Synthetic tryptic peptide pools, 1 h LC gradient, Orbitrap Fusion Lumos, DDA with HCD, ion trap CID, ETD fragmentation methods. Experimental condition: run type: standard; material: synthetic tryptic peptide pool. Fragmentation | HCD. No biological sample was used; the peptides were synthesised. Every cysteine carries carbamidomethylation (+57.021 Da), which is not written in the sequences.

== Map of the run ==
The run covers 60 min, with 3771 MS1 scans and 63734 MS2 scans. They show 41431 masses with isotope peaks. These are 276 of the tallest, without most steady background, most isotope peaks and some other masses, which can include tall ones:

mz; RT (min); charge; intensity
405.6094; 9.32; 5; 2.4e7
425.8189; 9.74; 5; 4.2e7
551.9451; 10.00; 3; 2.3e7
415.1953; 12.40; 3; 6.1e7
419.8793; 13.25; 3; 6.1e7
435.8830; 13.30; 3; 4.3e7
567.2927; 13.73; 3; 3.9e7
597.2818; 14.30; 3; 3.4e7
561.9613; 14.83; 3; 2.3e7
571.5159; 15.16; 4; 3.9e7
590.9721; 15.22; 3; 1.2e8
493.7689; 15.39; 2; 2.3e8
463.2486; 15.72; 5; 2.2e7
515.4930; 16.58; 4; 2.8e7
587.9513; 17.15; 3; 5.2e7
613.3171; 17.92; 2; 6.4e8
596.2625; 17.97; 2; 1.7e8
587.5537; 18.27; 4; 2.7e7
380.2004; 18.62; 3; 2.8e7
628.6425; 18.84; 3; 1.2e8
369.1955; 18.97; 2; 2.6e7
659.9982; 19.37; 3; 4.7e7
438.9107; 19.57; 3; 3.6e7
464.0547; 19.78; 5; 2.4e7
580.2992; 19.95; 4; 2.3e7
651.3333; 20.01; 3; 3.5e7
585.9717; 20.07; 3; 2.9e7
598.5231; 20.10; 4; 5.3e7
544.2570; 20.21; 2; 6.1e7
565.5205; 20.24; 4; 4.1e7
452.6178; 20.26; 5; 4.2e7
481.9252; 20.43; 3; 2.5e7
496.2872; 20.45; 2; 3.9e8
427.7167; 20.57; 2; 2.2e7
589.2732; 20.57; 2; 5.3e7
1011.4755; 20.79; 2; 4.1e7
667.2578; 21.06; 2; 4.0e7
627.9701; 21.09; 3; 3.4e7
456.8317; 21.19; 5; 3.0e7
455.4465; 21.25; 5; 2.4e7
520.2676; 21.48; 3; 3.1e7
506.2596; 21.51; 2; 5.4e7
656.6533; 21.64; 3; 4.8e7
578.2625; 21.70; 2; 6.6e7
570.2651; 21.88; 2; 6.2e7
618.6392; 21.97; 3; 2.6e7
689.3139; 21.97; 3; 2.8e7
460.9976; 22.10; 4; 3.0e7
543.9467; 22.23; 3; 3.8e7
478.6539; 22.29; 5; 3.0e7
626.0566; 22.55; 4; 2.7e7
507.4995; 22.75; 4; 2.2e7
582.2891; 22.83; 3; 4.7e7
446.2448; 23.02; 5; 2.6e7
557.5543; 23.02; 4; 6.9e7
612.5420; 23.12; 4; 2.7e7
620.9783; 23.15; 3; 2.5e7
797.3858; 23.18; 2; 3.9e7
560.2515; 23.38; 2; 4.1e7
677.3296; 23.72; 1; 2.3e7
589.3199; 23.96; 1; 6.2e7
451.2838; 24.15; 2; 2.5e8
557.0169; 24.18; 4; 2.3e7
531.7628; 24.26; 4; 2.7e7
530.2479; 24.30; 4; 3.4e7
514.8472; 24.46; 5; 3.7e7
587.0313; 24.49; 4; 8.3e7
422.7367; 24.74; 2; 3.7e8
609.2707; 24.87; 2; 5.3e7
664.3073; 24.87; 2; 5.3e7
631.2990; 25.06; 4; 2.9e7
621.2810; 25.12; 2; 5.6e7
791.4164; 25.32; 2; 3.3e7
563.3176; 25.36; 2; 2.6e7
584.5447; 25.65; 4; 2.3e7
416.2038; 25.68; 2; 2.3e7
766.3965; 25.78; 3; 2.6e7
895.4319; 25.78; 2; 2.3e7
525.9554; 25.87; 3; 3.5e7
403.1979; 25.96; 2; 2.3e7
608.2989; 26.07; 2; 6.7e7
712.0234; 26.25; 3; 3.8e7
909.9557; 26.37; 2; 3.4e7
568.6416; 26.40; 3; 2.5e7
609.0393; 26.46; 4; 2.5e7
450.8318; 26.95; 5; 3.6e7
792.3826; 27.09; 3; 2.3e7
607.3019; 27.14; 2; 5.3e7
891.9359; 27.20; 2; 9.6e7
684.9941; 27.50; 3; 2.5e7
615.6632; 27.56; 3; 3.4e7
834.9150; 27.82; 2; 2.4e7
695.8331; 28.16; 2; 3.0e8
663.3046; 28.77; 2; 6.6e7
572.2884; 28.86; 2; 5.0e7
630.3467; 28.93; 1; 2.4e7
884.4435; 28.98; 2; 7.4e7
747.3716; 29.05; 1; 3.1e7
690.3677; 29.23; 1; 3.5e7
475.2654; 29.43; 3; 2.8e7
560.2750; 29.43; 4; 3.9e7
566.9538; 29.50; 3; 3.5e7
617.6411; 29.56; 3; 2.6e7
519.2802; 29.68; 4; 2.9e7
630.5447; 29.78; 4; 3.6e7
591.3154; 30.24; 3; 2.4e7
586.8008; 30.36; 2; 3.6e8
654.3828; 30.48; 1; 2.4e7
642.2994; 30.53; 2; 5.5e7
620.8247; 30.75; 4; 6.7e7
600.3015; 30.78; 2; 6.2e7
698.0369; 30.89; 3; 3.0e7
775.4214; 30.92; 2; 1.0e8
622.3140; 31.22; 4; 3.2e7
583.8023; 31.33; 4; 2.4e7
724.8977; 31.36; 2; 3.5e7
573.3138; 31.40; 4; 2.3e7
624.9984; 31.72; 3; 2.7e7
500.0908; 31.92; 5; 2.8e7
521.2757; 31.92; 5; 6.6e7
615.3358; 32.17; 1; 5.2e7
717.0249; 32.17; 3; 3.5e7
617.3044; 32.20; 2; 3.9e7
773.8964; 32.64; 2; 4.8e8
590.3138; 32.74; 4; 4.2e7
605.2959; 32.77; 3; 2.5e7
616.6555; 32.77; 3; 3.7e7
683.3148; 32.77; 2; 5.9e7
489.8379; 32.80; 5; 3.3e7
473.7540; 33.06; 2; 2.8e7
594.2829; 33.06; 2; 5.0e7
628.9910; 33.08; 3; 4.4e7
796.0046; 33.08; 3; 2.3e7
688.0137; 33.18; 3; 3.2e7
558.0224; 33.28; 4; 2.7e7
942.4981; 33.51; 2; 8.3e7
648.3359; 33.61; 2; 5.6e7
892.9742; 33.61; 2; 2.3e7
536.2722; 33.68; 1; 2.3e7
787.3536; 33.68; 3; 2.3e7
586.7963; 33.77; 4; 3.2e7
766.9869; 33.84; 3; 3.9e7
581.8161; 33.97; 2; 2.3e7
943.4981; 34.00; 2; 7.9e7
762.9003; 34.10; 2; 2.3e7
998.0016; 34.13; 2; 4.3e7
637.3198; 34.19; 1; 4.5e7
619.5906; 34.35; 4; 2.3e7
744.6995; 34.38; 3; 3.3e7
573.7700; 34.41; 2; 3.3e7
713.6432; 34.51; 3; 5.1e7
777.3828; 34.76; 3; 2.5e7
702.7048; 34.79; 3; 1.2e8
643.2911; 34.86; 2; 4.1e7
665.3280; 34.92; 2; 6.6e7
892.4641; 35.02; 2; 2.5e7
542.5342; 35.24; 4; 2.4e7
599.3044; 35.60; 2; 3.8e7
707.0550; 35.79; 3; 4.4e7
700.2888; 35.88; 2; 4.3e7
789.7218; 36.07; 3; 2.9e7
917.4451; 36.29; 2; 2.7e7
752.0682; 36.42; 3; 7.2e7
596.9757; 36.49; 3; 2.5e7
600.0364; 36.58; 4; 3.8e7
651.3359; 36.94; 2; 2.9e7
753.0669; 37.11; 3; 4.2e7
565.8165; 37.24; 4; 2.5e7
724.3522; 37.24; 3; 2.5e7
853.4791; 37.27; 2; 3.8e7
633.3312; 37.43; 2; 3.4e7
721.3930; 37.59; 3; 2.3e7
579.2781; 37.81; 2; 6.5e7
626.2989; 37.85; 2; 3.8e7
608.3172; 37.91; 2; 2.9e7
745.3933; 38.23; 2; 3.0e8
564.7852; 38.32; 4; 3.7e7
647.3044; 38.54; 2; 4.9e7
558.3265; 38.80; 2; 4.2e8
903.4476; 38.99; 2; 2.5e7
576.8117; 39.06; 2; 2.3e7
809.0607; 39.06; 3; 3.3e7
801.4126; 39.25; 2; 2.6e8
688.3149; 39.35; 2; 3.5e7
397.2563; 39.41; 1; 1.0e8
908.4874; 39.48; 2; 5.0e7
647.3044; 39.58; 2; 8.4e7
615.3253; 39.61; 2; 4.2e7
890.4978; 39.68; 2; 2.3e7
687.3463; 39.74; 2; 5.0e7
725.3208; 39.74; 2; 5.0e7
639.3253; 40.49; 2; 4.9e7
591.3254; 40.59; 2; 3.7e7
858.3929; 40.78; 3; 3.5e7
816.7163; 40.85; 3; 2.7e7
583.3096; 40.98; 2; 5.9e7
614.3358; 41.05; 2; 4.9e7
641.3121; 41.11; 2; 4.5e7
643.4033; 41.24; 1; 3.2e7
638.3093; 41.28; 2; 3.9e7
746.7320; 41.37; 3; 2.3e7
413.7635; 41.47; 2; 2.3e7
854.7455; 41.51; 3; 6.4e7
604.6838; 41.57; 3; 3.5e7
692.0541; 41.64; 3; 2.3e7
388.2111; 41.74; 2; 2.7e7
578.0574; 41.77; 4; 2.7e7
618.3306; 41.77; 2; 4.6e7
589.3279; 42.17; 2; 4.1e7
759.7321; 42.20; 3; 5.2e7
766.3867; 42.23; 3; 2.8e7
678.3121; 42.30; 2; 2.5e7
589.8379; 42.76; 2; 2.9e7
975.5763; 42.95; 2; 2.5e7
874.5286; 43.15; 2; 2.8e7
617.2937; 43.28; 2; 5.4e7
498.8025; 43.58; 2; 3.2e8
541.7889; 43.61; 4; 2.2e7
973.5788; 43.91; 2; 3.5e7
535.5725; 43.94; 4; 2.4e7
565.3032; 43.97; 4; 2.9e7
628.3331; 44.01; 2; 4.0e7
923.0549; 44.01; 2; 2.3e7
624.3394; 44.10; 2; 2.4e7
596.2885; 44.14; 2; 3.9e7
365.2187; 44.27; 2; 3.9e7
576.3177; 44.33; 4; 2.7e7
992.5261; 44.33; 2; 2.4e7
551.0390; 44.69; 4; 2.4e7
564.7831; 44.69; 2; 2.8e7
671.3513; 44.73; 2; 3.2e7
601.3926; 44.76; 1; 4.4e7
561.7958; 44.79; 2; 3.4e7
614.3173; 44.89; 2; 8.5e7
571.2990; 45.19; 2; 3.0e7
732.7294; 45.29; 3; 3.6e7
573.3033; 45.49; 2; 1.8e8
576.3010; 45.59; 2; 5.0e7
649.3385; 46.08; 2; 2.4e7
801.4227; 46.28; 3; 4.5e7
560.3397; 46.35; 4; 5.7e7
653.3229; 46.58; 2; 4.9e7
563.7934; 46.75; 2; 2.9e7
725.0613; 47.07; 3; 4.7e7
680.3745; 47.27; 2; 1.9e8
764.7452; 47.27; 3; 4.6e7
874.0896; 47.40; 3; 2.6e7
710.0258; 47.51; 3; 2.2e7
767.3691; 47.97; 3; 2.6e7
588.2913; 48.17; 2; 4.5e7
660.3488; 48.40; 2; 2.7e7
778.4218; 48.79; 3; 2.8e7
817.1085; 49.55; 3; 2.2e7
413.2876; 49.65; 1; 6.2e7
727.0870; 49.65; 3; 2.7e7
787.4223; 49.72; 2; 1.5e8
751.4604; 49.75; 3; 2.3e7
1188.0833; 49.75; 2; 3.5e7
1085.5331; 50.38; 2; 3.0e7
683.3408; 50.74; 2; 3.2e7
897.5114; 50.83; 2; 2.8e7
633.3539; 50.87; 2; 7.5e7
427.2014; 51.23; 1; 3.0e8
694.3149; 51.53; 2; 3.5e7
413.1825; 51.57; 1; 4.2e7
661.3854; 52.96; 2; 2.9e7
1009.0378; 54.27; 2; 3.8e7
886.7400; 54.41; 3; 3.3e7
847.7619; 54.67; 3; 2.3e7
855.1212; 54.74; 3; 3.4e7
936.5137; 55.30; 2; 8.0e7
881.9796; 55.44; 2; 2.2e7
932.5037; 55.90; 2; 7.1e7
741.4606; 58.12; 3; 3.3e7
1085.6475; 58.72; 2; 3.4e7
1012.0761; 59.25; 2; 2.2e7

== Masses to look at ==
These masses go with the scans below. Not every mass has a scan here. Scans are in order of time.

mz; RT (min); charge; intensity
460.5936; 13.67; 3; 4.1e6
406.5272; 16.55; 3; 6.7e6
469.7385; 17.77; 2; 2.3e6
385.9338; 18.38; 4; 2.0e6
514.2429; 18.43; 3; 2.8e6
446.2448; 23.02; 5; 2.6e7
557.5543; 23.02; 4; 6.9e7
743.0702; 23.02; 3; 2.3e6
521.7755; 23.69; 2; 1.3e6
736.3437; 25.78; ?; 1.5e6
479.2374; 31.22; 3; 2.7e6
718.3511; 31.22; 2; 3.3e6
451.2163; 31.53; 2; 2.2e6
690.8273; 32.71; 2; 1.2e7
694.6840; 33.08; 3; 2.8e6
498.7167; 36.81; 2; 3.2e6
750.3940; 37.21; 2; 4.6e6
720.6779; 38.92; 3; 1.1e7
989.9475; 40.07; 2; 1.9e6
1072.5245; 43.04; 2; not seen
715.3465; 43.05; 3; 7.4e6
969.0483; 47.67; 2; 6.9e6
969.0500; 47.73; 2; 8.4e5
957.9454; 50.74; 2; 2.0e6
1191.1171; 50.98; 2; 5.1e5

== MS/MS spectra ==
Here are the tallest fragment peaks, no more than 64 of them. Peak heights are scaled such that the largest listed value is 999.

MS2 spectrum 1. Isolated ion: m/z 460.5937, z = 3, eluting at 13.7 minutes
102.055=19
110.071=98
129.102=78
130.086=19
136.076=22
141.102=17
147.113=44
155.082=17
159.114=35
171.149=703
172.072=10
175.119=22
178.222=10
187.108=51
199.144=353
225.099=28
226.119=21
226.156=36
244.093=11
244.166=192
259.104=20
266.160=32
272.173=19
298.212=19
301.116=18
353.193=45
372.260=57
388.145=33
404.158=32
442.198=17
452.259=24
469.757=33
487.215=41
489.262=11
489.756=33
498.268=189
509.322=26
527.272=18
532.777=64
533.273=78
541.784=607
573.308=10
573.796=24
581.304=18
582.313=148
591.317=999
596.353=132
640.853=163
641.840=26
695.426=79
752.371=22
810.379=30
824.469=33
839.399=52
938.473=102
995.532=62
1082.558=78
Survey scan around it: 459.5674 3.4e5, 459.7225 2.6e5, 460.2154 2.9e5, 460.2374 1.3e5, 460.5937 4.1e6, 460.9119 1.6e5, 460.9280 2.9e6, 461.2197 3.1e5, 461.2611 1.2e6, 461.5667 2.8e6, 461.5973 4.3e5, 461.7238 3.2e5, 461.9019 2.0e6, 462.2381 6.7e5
Call: VVVSGNEVSHKPK
Chance of being right: 99%
Other candidates: none
What each peak is:
102.055,immonium E
110.071,immonium H
129.102,y(1)-H2O
130.086,y(1)-NH3
147.113,y(1)
159.114,int. VS-CO
171.149,a(2)
172.072,int. GN
187.108,int. VS
199.144,b(2)
225.099,int. SH
226.156,y(2)-H2O
244.093,int. NE
244.166,y(2)
259.104,int. SGN
266.160,int. HK
298.212,b(3)
301.116,int. GNE
353.193,int. SHK
372.260,y(3)
388.145,int. SGNE
452.259,int. VSHK
469.757,y(8)++
489.262,y(9)-H2O++
489.756,y(9)-NH3++
498.268,y(9)++
509.322,y(4)
532.777,y(10)-H2O++
533.273,y(10)-NH3++
541.784,y(10)++
582.313,y(11)-H2O++
591.317,y(11)++
596.353,y(5)
640.853,y(12)++
695.426,y(6)
824.469,y(7)
995.532,y(9)
1082.558,y(10)

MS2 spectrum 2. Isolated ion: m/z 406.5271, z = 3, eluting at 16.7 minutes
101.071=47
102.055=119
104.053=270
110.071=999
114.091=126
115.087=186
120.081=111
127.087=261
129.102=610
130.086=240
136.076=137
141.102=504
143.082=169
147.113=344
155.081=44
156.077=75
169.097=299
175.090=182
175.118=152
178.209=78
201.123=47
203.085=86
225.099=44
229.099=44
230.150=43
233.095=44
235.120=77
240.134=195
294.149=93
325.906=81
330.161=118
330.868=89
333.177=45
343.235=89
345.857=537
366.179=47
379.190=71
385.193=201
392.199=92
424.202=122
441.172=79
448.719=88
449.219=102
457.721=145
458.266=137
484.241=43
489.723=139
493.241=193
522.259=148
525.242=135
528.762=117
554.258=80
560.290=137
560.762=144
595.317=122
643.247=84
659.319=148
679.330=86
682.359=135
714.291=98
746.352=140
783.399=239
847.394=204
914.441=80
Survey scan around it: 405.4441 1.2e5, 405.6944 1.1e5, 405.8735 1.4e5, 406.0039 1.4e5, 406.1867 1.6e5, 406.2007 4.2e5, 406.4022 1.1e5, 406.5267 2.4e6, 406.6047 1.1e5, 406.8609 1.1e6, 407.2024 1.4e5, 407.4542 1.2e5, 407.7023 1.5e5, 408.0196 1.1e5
Call: PAAMTSHDLM[Oxidation]K
Chance of being right: 99%
Other candidates: none
What each peak is:
104.053,immonium M
110.071,immonium H
115.087,int. AA-CO
129.102,y(1)-H2O
130.086,y(1)-NH3
141.102,a(2)
143.082,int. AA
147.113,y(1)
169.097,b(2)
175.090,int. AM-CO
203.085,int. AM
225.099,int. SH
230.150,y(2)-CH4SO
233.095,int. MT
240.134,b(3)
294.149,y(2)
330.161,y(5)++
343.235,y(3)-CH4SO
366.179,int. HDL
385.193,p-CH4SO+++
392.199,y(7)-CH4SO++
424.202,y(7)++
441.172,int. TSHD
457.721,y(8)-CH4SO++
458.266,y(4)-CH4SO
489.723,y(8)++
493.241,y(9)-CH4SO++
522.259,y(4)
525.242,y(9)++
528.762,y(10)-CH4SO++
560.762,y(10)++
595.317,y(5)-CH4SO
659.319,y(5)
682.359,y(6)-CH4SO
746.352,y(6)
783.399,y(7)-CH4SO
847.394,y(7)
914.441,y(8)-CH4SO

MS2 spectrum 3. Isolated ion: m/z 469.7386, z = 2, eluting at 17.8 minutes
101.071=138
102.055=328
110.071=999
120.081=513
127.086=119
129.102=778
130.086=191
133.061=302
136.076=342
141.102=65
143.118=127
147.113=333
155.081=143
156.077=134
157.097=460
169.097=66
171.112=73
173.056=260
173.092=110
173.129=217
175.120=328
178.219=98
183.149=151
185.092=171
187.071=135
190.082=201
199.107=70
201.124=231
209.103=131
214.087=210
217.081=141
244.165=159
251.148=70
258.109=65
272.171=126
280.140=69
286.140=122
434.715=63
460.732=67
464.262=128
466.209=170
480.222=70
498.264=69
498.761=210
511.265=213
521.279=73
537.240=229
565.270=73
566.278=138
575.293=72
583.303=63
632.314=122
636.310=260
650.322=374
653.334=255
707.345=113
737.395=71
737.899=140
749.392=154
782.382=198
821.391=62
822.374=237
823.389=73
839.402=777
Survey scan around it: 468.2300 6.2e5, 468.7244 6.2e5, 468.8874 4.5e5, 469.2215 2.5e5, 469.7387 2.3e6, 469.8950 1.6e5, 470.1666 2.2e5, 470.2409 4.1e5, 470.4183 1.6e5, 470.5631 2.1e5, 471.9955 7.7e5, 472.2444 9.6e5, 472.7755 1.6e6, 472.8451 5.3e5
Call: VGEAAHALGN
Chance of being right: 99%
Other candidates: none
What each peak is:
102.055,immonium E
110.071,immonium H
129.102,a(2)
133.061,y(1)
143.118,int. LG-CO
157.097,b(2)
171.112,int. LG
173.056,y(2)-NH3
187.071,int. GE
190.082,y(2)
209.103,int. AH
258.109,int. GEA
280.140,int. AAH
286.140,b(3)
460.732,p-H2O++
511.265,y(5)
565.270,b(6)
636.310,b(7)
653.334,y(7)
749.392,b(8)
782.382,y(8)
821.391,y(9)-H2O
822.374,y(9)-NH3
823.389,y(9)-NH3 M+1
839.402,y(9)

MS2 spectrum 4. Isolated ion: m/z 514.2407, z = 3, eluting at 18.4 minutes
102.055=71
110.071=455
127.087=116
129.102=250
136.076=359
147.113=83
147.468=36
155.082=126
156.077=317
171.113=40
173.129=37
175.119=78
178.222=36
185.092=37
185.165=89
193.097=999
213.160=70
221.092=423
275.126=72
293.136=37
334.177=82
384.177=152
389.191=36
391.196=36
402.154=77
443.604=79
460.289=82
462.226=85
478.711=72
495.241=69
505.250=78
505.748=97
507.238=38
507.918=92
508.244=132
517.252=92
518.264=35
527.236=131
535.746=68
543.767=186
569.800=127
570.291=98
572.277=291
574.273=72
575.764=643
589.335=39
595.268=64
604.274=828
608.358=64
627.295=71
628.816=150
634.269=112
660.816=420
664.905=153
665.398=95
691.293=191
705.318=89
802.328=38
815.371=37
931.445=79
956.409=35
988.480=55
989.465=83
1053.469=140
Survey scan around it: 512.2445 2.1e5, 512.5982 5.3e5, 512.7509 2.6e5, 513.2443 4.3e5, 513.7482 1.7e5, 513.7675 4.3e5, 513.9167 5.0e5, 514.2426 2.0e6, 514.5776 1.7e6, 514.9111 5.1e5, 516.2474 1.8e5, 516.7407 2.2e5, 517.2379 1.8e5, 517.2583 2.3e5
Call: GYLGPPHQGPPM[Oxidation]HH
Chance of being right: 99%
Other candidates: none
What each peak is:
110.071,immonium H
127.087,int. GP-CO
136.076,immonium Y
155.082,int. GP
156.077,y(1)
171.113,int. LG
193.097,a(2)
221.092,b(2)
275.126,y(2)-H2O
293.136,y(2)
334.177,b(3)
389.191,int. GPPH
391.196,b(4)
478.711,y(8)++
495.241,y(13)+++
517.252,int. PPHQG
518.264,int. PPHQG M+1
527.236,y(9)++
543.767,y(10)-CH4SO++
572.277,y(11)-CH4SO++
575.764,y(10)++
604.274,y(11)++
627.295,y(6)-CH4SO
628.816,y(12)-CH4SO++
634.269,y(5)
660.816,y(12)++
691.293,y(6)
802.328,y(7)-NH3
956.409,y(8)
989.465,y(9)-CH4SO
1053.469,y(9)

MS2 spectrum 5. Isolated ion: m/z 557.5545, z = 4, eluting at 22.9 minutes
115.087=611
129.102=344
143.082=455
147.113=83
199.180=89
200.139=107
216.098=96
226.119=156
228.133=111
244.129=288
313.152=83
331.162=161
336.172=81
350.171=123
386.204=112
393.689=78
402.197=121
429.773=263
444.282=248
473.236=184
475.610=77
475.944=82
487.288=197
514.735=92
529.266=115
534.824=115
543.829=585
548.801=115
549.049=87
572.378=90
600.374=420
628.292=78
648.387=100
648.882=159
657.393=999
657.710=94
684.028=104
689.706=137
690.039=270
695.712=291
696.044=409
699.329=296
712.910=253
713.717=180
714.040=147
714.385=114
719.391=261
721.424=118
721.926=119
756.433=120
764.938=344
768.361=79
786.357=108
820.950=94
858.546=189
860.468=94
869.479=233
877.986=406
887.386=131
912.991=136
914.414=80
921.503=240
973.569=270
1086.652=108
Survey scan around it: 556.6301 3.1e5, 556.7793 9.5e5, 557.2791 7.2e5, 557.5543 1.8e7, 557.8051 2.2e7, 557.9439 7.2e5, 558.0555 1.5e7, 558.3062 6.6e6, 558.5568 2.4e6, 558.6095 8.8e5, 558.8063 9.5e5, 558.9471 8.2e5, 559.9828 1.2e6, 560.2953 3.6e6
Call: AADKSPESQNLIDGTKKPSLK
Chance of being right: 99%
Other candidates: none
What each peak is:
115.087,a(2)
129.102,y(1)-H2O
143.082,b(2)
147.113,y(1)
200.139,int. NL-CO
216.098,int. SQ
228.133,int. NL
244.129,int. DK
313.152,int. DKS-H2O
331.162,int. DKS
350.171,b(7)++
386.204,b(4)
393.689,b(8)++
402.197,int. ADKS
429.773,y(8)++
444.282,y(4)
473.236,b(5)
487.288,y(9)++
514.735,b(10)++
534.824,y(10)-H2O++
543.829,y(10)++
572.378,y(5)
600.374,y(11)++
648.387,y(12)-H2O++
648.882,y(12)-NH3++
657.393,y(12)++
695.712,y(19)+++
696.044,y(19)+++ M+1
699.329,b(7)
712.910,y(13)-NH3++
719.391,y(20)+++
721.424,y(13)++
721.926,y(13)++ M+1
756.433,y(14)-NH3++
764.938,y(14)++
786.357,b(8)
820.950,y(15)-NH3++
858.546,y(8)
869.479,y(16)-NH3++
877.986,y(16)++
912.991,y(17)-NH3++
914.414,b(9)
921.503,y(17)++
973.569,y(9)
1086.652,y(10)

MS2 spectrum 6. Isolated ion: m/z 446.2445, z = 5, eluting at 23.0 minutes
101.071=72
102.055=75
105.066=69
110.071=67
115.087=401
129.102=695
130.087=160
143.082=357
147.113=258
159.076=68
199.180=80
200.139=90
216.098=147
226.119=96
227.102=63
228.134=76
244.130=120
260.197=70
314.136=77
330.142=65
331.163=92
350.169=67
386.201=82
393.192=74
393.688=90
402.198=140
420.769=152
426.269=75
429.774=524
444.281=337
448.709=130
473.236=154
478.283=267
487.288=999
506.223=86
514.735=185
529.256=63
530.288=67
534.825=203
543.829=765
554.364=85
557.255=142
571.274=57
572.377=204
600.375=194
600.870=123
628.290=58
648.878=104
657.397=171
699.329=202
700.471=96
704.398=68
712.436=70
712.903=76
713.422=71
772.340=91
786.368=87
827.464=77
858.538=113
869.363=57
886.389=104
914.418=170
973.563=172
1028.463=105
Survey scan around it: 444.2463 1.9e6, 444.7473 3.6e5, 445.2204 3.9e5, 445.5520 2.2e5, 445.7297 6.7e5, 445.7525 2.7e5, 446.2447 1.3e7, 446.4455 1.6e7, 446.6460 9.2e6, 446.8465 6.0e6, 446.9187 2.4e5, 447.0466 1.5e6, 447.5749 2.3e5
Same neutral mass as scan 5, in a different charge state and at about the same time. The peaks in common include scan 5's y(5), y(8), y(8)++, y(9), y(9)++, y(10)++, y(11)++ and y(12)++.
Call: AADKSPESQNLIDGTKKPSLK
Chance of being right: 99%
Other candidates: none
What each peak is:
101.071,immonium Q
102.055,immonium E
115.087,a(2)
129.102,y(1)-H2O
130.087,y(1)-NH3
143.082,b(2)
147.113,y(1)
159.076,int. GT
200.139,int. NL-CO
216.098,int. SQ
227.102,int. PE
228.134,int. NL
244.130,int. DK
260.197,y(2)
314.136,int. SPE
330.142,int. SQN
331.163,int. DKS
350.169,b(7)++
386.201,b(4)
393.688,b(8)++
402.198,int. ADKS
420.769,y(8)-H2O++
426.269,y(4)-H2O
429.774,y(8)++
444.281,y(4)
448.709,b(9)-H2O++
473.236,b(5)
478.283,y(9)-H2O++
487.288,y(9)++
506.223,b(10)-NH3++
514.735,b(10)++
534.825,y(10)-H2O++
543.829,y(10)++
554.364,y(5)-H2O
571.274,b(11)++
572.377,y(5)
600.375,y(11)++
600.870,y(11)++ M+1
648.878,y(12)-NH3++
657.397,y(12)++
699.329,b(7)
700.471,y(6)
712.903,y(13)-NH3++
786.368,b(8)
858.538,y(8)
914.418,b(9)
973.563,y(9)
1028.463,b(10)

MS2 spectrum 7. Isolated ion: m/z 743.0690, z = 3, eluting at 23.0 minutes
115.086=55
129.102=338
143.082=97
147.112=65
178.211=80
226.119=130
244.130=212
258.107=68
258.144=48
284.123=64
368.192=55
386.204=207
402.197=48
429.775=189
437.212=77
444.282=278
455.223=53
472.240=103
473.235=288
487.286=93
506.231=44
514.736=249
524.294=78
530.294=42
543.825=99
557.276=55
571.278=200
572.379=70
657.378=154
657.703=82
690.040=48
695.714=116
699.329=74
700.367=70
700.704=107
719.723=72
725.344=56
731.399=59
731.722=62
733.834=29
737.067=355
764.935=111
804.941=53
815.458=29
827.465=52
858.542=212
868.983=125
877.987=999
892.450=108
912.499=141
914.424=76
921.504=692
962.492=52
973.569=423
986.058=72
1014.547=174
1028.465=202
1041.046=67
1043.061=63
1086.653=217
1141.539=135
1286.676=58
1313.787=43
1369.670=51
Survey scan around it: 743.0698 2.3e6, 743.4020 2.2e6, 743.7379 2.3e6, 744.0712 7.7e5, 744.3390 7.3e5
Same neutral mass as scan 6, at another charge and at about the same time. Shared peaks include scan 6's y(1), y(4), y(5), y(8), y(8)++, y(9), y(9)++ and y(10)++.
Call: AADKSPESQNLIDGTKKPSLK
Chance of being right: 99%
Other candidates: none
What each peak is:
115.086,a(2)
129.102,y(1)-H2O
143.082,b(2)
147.112,y(1)
244.130,int. DK
258.107,b(3)
368.192,b(4)-H2O
386.204,b(4)
402.197,int. ADKS
429.775,y(8)++
444.282,y(4)
455.223,b(5)-H2O
473.235,b(5)
487.286,y(9)++
506.231,b(10)-NH3++
514.736,b(10)++
543.825,y(10)++
571.278,b(11)++
572.379,y(5)
657.378,y(18)+++
657.703,y(18)+++ M+1
695.714,y(19)+++
699.329,b(7)
737.067,p-H2O+++
764.935,y(14)++
858.542,y(8)
868.983,y(16)-H2O++
877.987,y(16)++
892.450,b(17)++
912.499,y(17)-H2O++
914.424,b(9)
921.504,y(17)++
973.569,y(9)
1028.465,b(10)
1041.046,b(20)++
1043.061,y(19)++
1086.653,y(10)
1141.539,b(11)
1313.787,y(12)
1369.670,b(13)

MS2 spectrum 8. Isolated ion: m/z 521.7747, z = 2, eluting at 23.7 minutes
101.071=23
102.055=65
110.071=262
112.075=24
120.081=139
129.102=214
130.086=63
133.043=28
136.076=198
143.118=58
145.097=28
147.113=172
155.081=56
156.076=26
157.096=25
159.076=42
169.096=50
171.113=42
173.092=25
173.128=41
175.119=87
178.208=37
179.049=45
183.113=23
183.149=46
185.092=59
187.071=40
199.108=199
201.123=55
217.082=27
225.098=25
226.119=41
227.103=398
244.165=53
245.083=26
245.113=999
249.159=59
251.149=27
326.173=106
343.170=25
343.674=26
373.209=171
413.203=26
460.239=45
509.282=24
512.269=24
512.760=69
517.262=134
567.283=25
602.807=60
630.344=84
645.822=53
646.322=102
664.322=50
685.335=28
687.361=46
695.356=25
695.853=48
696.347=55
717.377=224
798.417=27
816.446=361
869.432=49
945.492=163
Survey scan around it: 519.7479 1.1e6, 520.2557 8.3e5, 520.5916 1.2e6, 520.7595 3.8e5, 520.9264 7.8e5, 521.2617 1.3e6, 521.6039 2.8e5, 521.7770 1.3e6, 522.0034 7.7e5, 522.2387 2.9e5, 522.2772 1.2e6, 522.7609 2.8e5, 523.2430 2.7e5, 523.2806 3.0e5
Call: PEVSIGSPEK
Chance of being right: 99%
Other candidates: none
What each peak is:
102.055,immonium E
129.102,y(1)-H2O
130.086,y(1)-NH3
147.113,y(1)
199.108,a(2)
227.103,b(2)
326.173,b(3)
373.209,y(3)
413.203,b(4)
460.239,y(4)
517.262,y(5)
630.344,y(6)
717.377,y(7)
816.446,y(8)
945.492,y(9)

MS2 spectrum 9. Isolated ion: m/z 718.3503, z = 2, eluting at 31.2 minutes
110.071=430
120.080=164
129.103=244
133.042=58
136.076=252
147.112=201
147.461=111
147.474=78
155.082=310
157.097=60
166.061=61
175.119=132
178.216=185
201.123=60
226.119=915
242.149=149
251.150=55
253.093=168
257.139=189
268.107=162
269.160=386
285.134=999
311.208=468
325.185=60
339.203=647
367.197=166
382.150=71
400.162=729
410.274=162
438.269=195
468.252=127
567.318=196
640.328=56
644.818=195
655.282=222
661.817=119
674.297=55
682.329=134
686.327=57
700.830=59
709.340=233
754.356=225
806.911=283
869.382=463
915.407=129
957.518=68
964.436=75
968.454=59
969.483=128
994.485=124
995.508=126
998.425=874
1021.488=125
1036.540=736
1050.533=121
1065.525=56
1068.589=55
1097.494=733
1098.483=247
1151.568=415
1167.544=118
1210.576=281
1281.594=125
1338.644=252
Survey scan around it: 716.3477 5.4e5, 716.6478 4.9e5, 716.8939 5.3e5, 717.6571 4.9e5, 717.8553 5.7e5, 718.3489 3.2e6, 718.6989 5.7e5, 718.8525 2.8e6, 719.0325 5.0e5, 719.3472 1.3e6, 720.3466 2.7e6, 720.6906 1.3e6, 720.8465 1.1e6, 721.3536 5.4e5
Call: FHDPDSAVVAQHL
Chance of being right: 99%
Other candidates: none
What each peak is:
110.071,immonium H
120.080,immonium F
251.150,y(2)-H2O
257.139,a(2)
269.160,y(2)
285.134,b(2)
325.185,y(6)-NH3++
382.150,b(3)-H2O
400.162,b(3)
468.252,y(4)
567.318,y(5)
644.818,y(12)++
709.340,p-H2O++
869.382,b(8)
968.454,b(9)
1036.540,y(10)
1151.568,y(11)
1167.544,b(11)

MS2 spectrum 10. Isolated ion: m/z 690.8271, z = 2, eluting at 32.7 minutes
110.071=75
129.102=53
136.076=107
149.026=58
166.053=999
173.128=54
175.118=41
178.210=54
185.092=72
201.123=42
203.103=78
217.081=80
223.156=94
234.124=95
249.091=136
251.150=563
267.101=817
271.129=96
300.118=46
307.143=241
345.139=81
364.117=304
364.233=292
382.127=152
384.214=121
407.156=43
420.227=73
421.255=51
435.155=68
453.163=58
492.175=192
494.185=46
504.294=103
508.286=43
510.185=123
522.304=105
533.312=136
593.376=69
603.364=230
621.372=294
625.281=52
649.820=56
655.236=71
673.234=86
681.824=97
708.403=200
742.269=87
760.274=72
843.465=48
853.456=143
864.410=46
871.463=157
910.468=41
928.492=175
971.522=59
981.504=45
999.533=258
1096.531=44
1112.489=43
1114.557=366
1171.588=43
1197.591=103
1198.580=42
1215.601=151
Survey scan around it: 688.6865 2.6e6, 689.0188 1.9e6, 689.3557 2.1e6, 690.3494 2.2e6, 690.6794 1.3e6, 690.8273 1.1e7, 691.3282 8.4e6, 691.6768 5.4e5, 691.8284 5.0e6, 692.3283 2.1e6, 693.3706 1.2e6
Call: LHLGTVSYGADTM[Oxidation]
Chance of being right: 99%
Other candidates: none
What each peak is:
110.071,immonium H
136.076,immonium Y
166.053,y(1)
173.128,int. TV-CO
201.123,int. TV
203.103,y(2)-CH4SO
217.081,int. DT
223.156,a(2)
249.091,y(2)-H2O
251.150,b(2)
267.101,y(2)
345.139,int. GADT
364.117,y(3)-H2O
364.233,b(3)
382.127,y(3)
407.156,int. YGAD
421.255,b(4)
435.155,y(4)-H2O
453.163,y(4)
492.175,y(5)-H2O
504.294,b(5)-H2O
510.185,y(5)
522.304,b(5)
593.376,a(6)
603.364,b(6)-H2O
621.372,b(6)
625.281,y(12)-H2O++
655.236,y(6)-H2O
681.824,p-H2O++
708.403,b(7)
742.269,y(7)-H2O
760.274,y(7)
843.465,a(8)
853.456,b(8)-H2O
871.463,b(8)
910.468,b(9)-H2O
928.492,b(9)
971.522,a(10)
981.504,b(10)-H2O
999.533,b(10)
1096.531,b(11)-H2O
1112.489,y(11)-H2O
1114.557,b(11)
1197.591,b(12)-H2O
1198.580,b(12)-H2O M+1
1215.601,b(12)

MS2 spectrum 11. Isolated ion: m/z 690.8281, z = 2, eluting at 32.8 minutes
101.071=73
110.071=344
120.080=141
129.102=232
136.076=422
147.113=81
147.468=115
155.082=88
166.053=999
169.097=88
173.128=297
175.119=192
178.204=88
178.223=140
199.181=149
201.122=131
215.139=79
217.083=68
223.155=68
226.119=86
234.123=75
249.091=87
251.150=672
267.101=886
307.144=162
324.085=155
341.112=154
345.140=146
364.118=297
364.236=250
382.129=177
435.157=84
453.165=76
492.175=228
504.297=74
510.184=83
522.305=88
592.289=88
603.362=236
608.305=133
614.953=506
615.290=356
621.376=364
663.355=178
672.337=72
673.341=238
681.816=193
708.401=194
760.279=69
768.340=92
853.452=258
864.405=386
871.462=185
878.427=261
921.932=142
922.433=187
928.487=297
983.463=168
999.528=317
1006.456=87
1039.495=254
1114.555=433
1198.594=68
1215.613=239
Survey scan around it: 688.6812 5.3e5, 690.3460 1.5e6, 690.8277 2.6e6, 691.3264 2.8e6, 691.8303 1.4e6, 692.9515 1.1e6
The same precursor as scan 10 and at about the same time. The peaks in common include that scan's b(11), b(12), y(1), y(2), y(3), y(4), y(5) and y(7).
Call: LHLGTVSYGADTM[Oxidation]
Chance of being right: 99%
Other candidates: none
What each peak is:
110.071,immonium H
136.076,immonium Y
166.053,y(1)
173.128,int. TV-CO
201.122,int. TV
217.083,int. DT
223.155,a(2)
249.091,y(2)-H2O
251.150,b(2)
267.101,y(2)
345.140,int. GADT
364.118,y(3)-H2O
364.236,b(3)
382.129,y(3)
435.157,y(4)-H2O
453.165,y(4)
492.175,y(5)-H2O
504.297,b(5)-H2O
510.184,y(5)
522.305,b(5)
603.362,b(6)-H2O
608.305,b(12)++
621.376,b(6)
681.816,p-H2O++
708.401,b(7)
760.279,y(7)
853.452,b(8)-H2O
871.462,b(8)
928.487,b(9)
999.528,b(10)
1114.555,b(11)
1215.613,b(12)

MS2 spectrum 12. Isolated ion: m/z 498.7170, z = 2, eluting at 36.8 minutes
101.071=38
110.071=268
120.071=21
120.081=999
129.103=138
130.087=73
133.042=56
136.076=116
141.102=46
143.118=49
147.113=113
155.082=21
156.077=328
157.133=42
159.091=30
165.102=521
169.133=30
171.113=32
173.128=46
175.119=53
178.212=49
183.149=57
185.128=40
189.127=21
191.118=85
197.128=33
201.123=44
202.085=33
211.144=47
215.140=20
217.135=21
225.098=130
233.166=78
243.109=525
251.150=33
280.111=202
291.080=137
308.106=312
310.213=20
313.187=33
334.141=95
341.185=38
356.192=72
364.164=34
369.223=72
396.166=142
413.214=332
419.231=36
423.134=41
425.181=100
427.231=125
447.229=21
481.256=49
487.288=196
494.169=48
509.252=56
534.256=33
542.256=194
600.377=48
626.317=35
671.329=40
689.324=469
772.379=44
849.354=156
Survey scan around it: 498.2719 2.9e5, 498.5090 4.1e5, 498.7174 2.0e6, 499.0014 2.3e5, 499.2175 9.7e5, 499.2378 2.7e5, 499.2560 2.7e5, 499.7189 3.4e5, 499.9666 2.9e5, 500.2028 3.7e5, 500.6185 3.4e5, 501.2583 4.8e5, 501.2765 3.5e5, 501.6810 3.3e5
Call: FCFDAISH
Chance of being right: 99%
Other candidates: none
What each peak is:
110.071,immonium H
120.081,immonium F
133.042,immonium C(cam)
156.077,y(1)
157.133,int. AI-CO
173.128,int. IS-CO
185.128,int. AI
201.123,int. IS
225.098,y(2)-H2O
243.109,y(2)
280.111,a(2)
308.106,b(2)
334.141,int. FDA
356.192,y(3)
423.134,int. CFD
425.181,y(7)++
427.231,y(4)
447.229,int. FDAI
494.169,int. CFDA
542.256,y(5)
689.324,y(6)
849.354,y(7)

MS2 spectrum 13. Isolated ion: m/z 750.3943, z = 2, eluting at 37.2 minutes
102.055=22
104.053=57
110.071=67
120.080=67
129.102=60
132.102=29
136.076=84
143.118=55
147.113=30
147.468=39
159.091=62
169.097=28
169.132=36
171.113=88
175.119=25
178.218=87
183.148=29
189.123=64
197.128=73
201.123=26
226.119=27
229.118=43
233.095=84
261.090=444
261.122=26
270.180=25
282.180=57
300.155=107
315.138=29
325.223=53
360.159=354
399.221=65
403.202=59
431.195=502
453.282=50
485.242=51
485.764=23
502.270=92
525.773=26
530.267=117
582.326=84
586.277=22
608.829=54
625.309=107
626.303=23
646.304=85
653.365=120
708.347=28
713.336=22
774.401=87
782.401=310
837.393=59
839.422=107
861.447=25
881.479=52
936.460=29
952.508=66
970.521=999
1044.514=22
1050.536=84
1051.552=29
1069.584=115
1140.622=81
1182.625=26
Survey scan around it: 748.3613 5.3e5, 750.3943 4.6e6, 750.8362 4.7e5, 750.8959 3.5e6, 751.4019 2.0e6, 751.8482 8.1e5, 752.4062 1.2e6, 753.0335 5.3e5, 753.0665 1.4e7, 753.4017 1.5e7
Call: MEVAVPVKQEAEGL
Chance of being right: 99%
Other candidates: none
What each peak is:
102.055,immonium E
104.053,immonium M
132.102,y(1)
169.132,int. VP-CO
171.113,y(2)-H2O
189.123,y(2)
197.128,int. VP
201.123,int. EV-CO
229.118,int. EV
233.095,a(2)
261.090,b(2)
270.180,int. VAV
300.155,y(3)-H2O
325.223,int. PVK
360.159,b(3)
399.221,int. EVAV
403.202,a(4)
431.195,b(4)
453.282,int. PVKQ
485.764,y(9)++
502.270,a(5)
530.267,b(5)
582.326,int. PVKQE
646.304,y(6)
653.365,int. PVKQEA
774.401,y(7)
952.508,y(9)-H2O
970.521,y(9)
1069.584,y(10)
1140.622,y(11)
1182.625,b(11)

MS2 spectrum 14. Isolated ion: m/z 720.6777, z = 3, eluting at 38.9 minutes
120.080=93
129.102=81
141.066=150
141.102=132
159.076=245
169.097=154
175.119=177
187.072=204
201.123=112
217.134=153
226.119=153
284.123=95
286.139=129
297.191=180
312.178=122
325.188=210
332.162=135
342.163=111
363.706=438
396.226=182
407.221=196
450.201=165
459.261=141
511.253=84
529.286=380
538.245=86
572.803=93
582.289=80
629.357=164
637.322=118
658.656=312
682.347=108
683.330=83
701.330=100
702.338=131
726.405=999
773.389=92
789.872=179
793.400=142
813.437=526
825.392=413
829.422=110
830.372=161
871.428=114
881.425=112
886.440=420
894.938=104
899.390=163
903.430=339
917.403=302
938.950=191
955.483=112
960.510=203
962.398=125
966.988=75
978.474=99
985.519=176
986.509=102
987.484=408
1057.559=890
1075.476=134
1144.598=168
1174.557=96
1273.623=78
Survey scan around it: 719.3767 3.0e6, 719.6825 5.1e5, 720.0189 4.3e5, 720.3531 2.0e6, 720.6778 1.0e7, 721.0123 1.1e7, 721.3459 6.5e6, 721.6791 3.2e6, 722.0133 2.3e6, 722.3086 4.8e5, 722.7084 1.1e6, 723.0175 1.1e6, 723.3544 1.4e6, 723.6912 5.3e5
Call: GEPAGVAGTM[Oxidation]ESPFSPGLFHR
Chance of being right: 99%
Other candidates: none
What each peak is:
120.080,immonium F
141.102,int. PA-CO
159.076,a(2)
169.097,int. PA
175.119,y(1)
187.072,b(2)
226.119,int. PAG
284.123,b(3)
312.178,y(2)
325.188,int. PAGV
332.162,int. SPF
363.706,y(6)++
396.226,int. PAGVA
407.221,y(7)++
511.253,b(6)
529.286,y(9)++
572.803,y(10)++
582.289,b(7)
629.357,y(5)
637.322,y(11)++
658.656,y(19)+++
726.405,y(6)
789.872,y(14)++
793.400,y(15)-CH4SO++
813.437,y(7)
825.392,y(15)++
871.428,y(17)-CH4SO++
903.430,y(17)++
938.950,y(18)++
955.483,y(19)-CH4SO++
960.510,y(8)
978.474,y(19)-H2O++
987.484,y(19)++
1057.559,y(9)
1144.598,y(10)
1273.623,y(11)

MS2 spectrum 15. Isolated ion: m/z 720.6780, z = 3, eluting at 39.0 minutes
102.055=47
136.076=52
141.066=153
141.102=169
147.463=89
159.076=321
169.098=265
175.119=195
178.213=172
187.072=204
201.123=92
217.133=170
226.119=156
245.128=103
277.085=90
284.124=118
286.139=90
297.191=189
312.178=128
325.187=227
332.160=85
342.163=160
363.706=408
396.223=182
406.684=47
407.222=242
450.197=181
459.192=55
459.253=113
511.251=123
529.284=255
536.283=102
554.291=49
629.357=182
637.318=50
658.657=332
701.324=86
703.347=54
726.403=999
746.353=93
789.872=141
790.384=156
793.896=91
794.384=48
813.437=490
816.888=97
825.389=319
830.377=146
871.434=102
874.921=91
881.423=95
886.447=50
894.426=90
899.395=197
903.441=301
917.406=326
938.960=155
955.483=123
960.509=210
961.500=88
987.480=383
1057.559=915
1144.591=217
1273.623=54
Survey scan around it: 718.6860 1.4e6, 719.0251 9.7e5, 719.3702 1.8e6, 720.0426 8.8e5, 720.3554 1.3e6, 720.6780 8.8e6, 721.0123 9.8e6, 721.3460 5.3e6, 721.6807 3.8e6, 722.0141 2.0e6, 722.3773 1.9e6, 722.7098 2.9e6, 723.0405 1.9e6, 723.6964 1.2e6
The same precursor as scan 14 and at about the same time. Shared peaks include that scan's y(11), y(11)++, y(14)++, y(15)++, y(17)++, y(18)++, y(19)++ and y(19)+++.
Call: GEPAGVAGTM[Oxidation]ESPFSPGLFHR
Chance of being right: 99%
Other candidates: none
What each peak is:
102.055,immonium E
141.102,int. PA-CO
159.076,a(2)
169.098,int. PA
175.119,y(1)
187.072,b(2)
217.133,int. PF-CO
226.119,int. PAG
245.128,int. PF
277.085,int. M[Oxidation]E
284.124,b(3)
312.178,y(2)
325.187,int. PAGV
332.160,int. SPF
363.706,y(6)++
396.223,int. PAGVA
407.222,y(7)++
459.253,y(3)
511.251,b(6)
529.284,y(9)++
629.357,y(5)
637.318,y(11)++
658.657,y(19)+++
726.403,y(6)
789.872,y(14)++
790.384,y(14)++ M+1
813.437,y(7)
816.888,y(15)-NH3++
825.389,y(15)++
871.434,y(17)-CH4SO++
874.921,y(16)++
894.426,y(17)-H2O++
903.441,y(17)++
938.960,y(18)++
955.483,y(19)-CH4SO++
960.509,y(8)
961.500,y(8) M+1
987.480,y(19)++
1057.559,y(9)
1144.591,y(10)
1273.623,y(11)

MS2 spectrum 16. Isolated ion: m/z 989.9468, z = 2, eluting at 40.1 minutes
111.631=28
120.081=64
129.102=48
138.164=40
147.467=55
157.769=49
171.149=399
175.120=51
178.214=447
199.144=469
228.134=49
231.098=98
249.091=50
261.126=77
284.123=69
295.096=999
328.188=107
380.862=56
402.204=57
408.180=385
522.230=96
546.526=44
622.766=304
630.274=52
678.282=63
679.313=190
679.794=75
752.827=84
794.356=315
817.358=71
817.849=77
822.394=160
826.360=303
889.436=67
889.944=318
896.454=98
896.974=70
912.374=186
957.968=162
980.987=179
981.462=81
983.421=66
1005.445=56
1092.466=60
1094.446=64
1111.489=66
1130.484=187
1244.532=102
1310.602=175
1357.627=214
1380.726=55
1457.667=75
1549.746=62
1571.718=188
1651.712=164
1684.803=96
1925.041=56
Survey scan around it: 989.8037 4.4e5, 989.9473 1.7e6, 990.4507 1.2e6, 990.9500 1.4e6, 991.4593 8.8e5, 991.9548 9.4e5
Call: VVEPGEQEHSFAFNIM[Oxidation]E
Chance of being right: 99%
Other candidates: none
What each peak is:
120.081,immonium F
171.149,a(2)
199.144,b(2)
228.134,int. NI
231.098,y(2)-CH4SO
261.126,int. IM[Oxidation]
284.123,int. EPG
295.096,y(2)
328.188,b(3)
408.180,y(3)
522.230,y(4)
678.282,int. PGEQEH
794.356,y(14)-CH4SO++
817.358,y(14)-H2O++
817.849,y(14)-NH3++
826.360,y(14)++
1005.445,b(9)
1094.446,y(9)-NH3
1111.489,y(9)
1310.602,b(12)
1457.667,b(13)
1571.718,b(14)
1651.712,y(14)
1684.803,b(15)

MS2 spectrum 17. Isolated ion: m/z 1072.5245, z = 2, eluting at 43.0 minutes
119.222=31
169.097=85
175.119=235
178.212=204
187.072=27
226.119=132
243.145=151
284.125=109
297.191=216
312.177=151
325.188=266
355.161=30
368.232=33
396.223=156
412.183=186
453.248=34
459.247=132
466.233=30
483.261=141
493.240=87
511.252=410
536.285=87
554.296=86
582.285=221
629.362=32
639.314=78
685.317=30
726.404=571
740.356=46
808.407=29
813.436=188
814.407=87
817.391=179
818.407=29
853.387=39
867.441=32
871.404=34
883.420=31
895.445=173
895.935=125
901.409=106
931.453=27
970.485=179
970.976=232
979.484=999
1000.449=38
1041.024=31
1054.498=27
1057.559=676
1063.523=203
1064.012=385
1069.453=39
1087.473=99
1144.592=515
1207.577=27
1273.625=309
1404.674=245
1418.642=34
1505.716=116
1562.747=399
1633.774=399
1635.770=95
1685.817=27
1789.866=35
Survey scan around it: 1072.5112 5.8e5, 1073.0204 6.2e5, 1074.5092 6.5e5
Compared with scan 14, the neutral mass is about 15.98 Da lighter. The peaks in common include that scan's y(1), y(2), y(5), y(6), y(7), y(9), y(10) and y(11). Moved by the same mass, divided by the ion's charge: that scan's y(15)++ to 817.391, y(17)++ to 895.445, y(19)++ to 979.484.
Call: GEPAGVAGTMESPFSPGLFHR
Chance of being right: 90%
Other candidates: none
What each peak is:
169.097,int. PA
175.119,y(1)
187.072,b(2)
226.119,int. PAG
284.125,b(3)
312.177,y(2)
325.188,int. PAGV
355.161,b(4)
396.223,int. PAGVA
412.183,b(5)
453.248,int. PAGVAG
459.247,y(3)
483.261,a(6)
493.240,b(6)-H2O
511.252,b(6)
554.296,a(7)
582.285,b(7)
629.362,y(5)
639.314,b(8)
726.404,y(6)
740.356,b(9)
813.436,y(7)
817.391,y(15)++
853.387,b(10)-H2O
871.404,b(10)
895.445,y(17)++
895.935,y(17)++ M+1
970.485,y(19)-H2O++
970.976,y(19)-NH3++
979.484,y(19)++
1000.449,b(11)
1057.559,y(9)
1063.523,p-H2O++
1064.012,p-NH3++
1069.453,b(12)-H2O
1087.473,b(12)
1144.592,y(10)
1273.625,y(11)
1404.674,y(12)
1418.642,b(15)
1505.716,y(13)
1562.747,y(14)
1633.774,y(15)
1789.866,y(17)

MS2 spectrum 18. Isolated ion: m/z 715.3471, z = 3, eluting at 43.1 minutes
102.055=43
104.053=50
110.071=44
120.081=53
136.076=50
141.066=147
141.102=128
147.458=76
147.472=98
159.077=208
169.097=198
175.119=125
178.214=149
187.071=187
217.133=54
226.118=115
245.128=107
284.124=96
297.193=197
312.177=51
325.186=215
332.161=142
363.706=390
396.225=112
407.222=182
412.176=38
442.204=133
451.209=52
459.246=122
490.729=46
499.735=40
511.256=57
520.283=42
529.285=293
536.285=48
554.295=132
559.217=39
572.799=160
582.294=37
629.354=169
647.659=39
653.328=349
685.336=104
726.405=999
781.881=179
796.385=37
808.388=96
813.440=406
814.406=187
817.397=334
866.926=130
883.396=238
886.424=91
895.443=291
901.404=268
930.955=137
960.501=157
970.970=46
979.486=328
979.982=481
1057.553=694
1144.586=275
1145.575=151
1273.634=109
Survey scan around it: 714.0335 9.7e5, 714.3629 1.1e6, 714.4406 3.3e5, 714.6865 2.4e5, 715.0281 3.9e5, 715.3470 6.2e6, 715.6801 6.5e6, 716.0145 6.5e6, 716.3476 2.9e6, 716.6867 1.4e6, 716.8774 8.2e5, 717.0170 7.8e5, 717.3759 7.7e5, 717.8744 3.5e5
The same neutral mass as scan 17, in a different charge state and at about the same time. Shared peaks include scan 17's y(6), y(7), y(9), y(10), y(11), y(15)++, y(17)++ and y(19)++.
Call: GEPAGVAGTMESPFSPGLFHR
Chance of being right: 99%
Other candidates: none
What each peak is:
102.055,immonium E
104.053,immonium M
110.071,immonium H
120.081,immonium F
141.102,int. PA-CO
159.077,a(2)
169.097,int. PA
175.119,y(1)
187.071,b(2)
217.133,int. PF-CO
226.118,int. PAG
245.128,int. PF
284.124,b(3)
312.177,y(2)
325.186,int. PAGV
332.161,int. SPF
363.706,y(6)++
396.225,int. PAGVA
407.222,y(7)++
412.176,b(5)
459.246,y(3)
511.256,b(6)
520.283,y(9)-H2O++
529.285,y(9)++
554.295,a(7)
572.799,y(10)++
582.294,b(7)
629.354,y(5)
653.328,y(19)+++
726.405,y(6)
781.881,y(14)++
808.388,y(15)-H2O++
813.440,y(7)
817.397,y(15)++
866.926,y(16)++
886.424,y(17)-H2O++
895.443,y(17)++
930.955,y(18)++
960.501,y(8)
970.970,y(19)-NH3++
979.486,y(19)++
979.982,y(19)++ M+1
1057.553,y(9)
1144.586,y(10)
1145.575,y(10) M+1
1273.634,y(11)

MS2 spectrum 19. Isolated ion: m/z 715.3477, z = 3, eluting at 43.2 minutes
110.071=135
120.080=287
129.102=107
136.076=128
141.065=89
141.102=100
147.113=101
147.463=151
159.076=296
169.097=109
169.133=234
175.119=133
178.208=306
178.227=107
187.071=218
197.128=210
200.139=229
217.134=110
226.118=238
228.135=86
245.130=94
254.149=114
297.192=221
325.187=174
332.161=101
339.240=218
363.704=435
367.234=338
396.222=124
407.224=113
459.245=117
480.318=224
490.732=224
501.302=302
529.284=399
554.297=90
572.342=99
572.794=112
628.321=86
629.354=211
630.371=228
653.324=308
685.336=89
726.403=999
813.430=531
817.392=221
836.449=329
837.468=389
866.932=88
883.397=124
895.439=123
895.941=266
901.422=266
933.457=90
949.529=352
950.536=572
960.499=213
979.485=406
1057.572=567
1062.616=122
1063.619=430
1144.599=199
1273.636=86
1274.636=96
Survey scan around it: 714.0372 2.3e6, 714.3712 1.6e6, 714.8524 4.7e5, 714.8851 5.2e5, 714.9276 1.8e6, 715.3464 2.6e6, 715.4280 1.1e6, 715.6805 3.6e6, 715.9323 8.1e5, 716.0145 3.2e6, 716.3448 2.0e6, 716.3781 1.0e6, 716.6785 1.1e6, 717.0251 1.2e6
The same precursor as scan 18 and at about the same time. The peaks in common include that scan's y(10), y(10)++, y(11), y(15)++, y(16)++, y(17)++, y(19)++ and y(19)+++.
Call: GEPAGVAGTMESPFSPGLFHR
Chance of being right: 99%
Other candidates: none
What each peak is:
110.071,immonium H
120.080,immonium F
141.102,int. PA-CO
159.076,a(2)
169.097,int. PA
175.119,y(1)
187.071,b(2)
217.134,int. PF-CO
226.118,int. PAG
228.135,int. AGV
245.130,int. PF
325.187,int. PAGV
332.161,int. SPF
363.704,y(6)++
396.222,int. PAGVA
407.224,y(7)++
459.245,y(3)
529.284,y(9)++
572.342,y(4)
572.794,y(10)++
628.321,y(11)-H2O++
629.354,y(5)
653.324,y(19)+++
726.403,y(6)
813.430,y(7)
817.392,y(15)++
866.932,y(16)++
895.439,y(17)++
960.499,y(8)
979.485,y(19)++
1057.572,y(9)
1144.599,y(10)
1273.636,y(11)
1274.636,y(11) M+1

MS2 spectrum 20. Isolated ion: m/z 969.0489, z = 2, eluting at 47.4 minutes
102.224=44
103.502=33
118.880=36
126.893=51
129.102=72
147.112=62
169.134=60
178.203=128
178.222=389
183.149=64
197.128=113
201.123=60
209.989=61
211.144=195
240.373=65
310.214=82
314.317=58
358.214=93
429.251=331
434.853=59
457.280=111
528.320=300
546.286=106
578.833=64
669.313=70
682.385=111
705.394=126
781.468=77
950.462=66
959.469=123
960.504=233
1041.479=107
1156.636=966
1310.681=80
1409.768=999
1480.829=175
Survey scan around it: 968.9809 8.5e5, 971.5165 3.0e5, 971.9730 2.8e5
Call: PLVFAPGVPVTAQVVGTER
Chance of being right: 90%
Other candidates: none
What each peak is:
169.134,int. VP-CO
183.149,a(2)
197.128,int. VP
201.123,int. VT
211.144,b(2)
310.214,b(3)
457.280,b(4)
528.320,b(5)
578.833,y(11)++
682.385,b(7)
705.394,y(14)++
781.468,b(8)
960.504,y(9)
1156.636,y(11)
1409.768,y(14)
1480.829,y(15)

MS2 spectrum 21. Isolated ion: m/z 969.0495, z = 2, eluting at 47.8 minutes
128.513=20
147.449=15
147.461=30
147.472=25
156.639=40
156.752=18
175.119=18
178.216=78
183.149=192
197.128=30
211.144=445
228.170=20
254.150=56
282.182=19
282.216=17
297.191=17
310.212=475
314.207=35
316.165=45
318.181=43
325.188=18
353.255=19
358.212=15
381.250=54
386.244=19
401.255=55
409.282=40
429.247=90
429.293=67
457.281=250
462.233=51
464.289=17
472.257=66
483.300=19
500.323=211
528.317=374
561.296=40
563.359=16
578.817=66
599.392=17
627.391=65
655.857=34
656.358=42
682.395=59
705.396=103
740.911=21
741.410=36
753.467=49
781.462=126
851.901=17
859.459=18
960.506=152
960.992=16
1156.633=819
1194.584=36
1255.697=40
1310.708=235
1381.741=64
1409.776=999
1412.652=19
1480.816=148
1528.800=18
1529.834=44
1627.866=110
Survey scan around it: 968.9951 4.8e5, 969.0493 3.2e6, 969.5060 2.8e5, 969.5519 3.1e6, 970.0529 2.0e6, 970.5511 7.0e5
The same precursor as scan 20 and at about the same time. Recurring here: scan 20's b(5), b(7), b(8), y(9), y(11), y(14), y(14)++ and y(15).
Call: PLVFAPGVPVTAQVVGTER
Chance of being right: 99%
Other candidates: none
What each peak is:
175.119,y(1)
183.149,a(2)
197.128,int. VP
211.144,b(2)
254.150,int. PGV
282.216,a(3)
310.212,b(3)
316.165,int. FAP
318.181,int. VFA
325.188,int. APGV
429.293,a(4)
457.281,b(4)
462.233,y(4)
500.323,a(5)
528.317,b(5)
561.296,y(5)
578.817,y(11)++
682.395,b(7)
705.396,y(14)++
740.911,y(15)++
741.410,y(15)++ M+1
753.467,a(8)
781.462,b(8)
859.459,y(8)
960.506,y(9)
1156.633,y(11)
1255.697,y(12)
1409.776,y(14)
1480.816,y(15)
1627.866,y(16)

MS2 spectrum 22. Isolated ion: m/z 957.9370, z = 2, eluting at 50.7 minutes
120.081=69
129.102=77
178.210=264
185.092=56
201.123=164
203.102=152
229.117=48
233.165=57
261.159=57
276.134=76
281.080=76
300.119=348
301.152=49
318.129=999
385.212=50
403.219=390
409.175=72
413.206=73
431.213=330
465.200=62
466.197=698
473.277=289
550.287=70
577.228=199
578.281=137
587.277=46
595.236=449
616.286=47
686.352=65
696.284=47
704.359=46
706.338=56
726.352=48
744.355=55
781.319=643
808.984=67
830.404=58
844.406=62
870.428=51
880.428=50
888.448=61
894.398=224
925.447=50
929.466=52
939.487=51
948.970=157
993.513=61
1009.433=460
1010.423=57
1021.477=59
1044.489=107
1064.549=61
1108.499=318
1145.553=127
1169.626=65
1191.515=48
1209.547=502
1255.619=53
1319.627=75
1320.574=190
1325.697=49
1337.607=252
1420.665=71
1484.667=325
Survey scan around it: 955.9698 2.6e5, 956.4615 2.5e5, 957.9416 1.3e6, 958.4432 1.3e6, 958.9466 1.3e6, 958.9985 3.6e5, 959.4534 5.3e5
Call: TTDIFQTVDLWEGKDM[Oxidation]
Chance of being right: 90%
Other candidates: none
What each peak is:
120.081,immonium F
185.092,b(2)-H2O
201.123,int. TV
203.102,b(2)
229.117,int. DI
233.165,int. IF-CO
261.159,int. IF
276.134,int. FQ
281.080,y(2)
300.119,b(3)-H2O
301.152,int. GKD
318.129,b(3)
403.219,a(4)
409.175,y(3)
413.206,b(4)-H2O
431.213,b(4)
466.197,y(4)
550.287,a(5)
577.228,y(5)-H2O
578.281,b(5)
595.236,y(5)
706.338,b(6)
781.319,y(6)
830.404,y(7)-CH4SO
888.448,b(8)-H2O
894.398,y(7)
1009.433,y(8)
1010.423,y(8) M+1
1021.477,b(9)
1044.489,y(9)-CH4SO
1108.499,y(9)
1145.553,y(10)-CH4SO
1209.547,y(10)
1320.574,y(11)-NH3
1337.607,y(11)
1420.665,y(12)-CH4SO
1484.667,y(12)

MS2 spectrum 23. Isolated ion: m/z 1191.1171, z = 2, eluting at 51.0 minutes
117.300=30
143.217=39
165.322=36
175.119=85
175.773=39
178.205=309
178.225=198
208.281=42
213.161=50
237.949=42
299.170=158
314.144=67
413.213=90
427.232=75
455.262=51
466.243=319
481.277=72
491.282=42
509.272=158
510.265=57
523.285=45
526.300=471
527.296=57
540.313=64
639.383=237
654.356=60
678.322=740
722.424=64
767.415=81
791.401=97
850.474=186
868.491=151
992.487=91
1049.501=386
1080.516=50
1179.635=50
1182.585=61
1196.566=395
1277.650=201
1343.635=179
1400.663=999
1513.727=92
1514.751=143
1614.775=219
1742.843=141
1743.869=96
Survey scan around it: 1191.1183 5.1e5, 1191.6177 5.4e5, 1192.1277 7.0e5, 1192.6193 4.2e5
Call: VQNAIIQTIGFFGSNLPDYQR
Chance of being right: 98%
Other candidates: none
What each peak is:
175.119,y(1)
299.170,int. NAI
314.144,int. QNA
413.213,b(4)
427.232,int. QNAI
466.243,y(3)
509.272,b(5)-NH3
526.300,b(5)
527.296,b(5) M+1
639.383,b(6)
678.322,y(5)
791.401,y(6)
850.474,b(8)-H2O
868.491,b(8)
992.487,y(8)
1049.501,y(9)
1182.585,p-NH3++
1196.566,y(10)
1343.635,y(11)
1400.663,y(12)
1513.727,y(13)
1514.751,y(13) M+1
1614.775,y(14)
1742.843,y(15)
1743.869,y(15) M+1

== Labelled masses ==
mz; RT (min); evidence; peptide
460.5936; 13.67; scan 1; VVVSGNEVSHKPK
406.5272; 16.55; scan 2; PAAMTSHDLM[Oxidation]K
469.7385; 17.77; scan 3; VGEAAHALGN
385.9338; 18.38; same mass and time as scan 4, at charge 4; GYLGPPHQGPPM[Oxidation]HH
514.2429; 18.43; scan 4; GYLGPPHQGPPM[Oxidation]HH
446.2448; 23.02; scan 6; AADKSPESQNLIDGTKKPSLK
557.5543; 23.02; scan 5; AADKSPESQNLIDGTKKPSLK
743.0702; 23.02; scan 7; AADKSPESQNLIDGTKKPSLK
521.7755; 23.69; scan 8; PEVSIGSPEK
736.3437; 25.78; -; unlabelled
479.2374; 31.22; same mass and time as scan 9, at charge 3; FHDPDSAVVAQHL
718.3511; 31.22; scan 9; FHDPDSAVVAQHL
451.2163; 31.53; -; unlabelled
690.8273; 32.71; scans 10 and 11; LHLGTVSYGADTM[Oxidation]
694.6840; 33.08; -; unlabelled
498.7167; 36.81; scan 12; FCFDAISH
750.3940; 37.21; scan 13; MEVAVPVKQEAEGL
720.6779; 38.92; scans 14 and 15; GEPAGVAGTM[Oxidation]ESPFSPGLFHR
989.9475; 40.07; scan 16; VVEPGEQEHSFAFNIM[Oxidation]E
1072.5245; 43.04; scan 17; GEPAGVAGTMESPFSPGLFHR
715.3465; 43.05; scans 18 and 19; GEPAGVAGTMESPFSPGLFHR
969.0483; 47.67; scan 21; PLVFAPGVPVTAQVVGTER
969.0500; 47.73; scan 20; PLVFAPGVPVTAQVVGTER
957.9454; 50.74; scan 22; TTDIFQTVDLWEGKDM[Oxidation]
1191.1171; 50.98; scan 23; VQNAIIQTIGFFGSNLPDYQR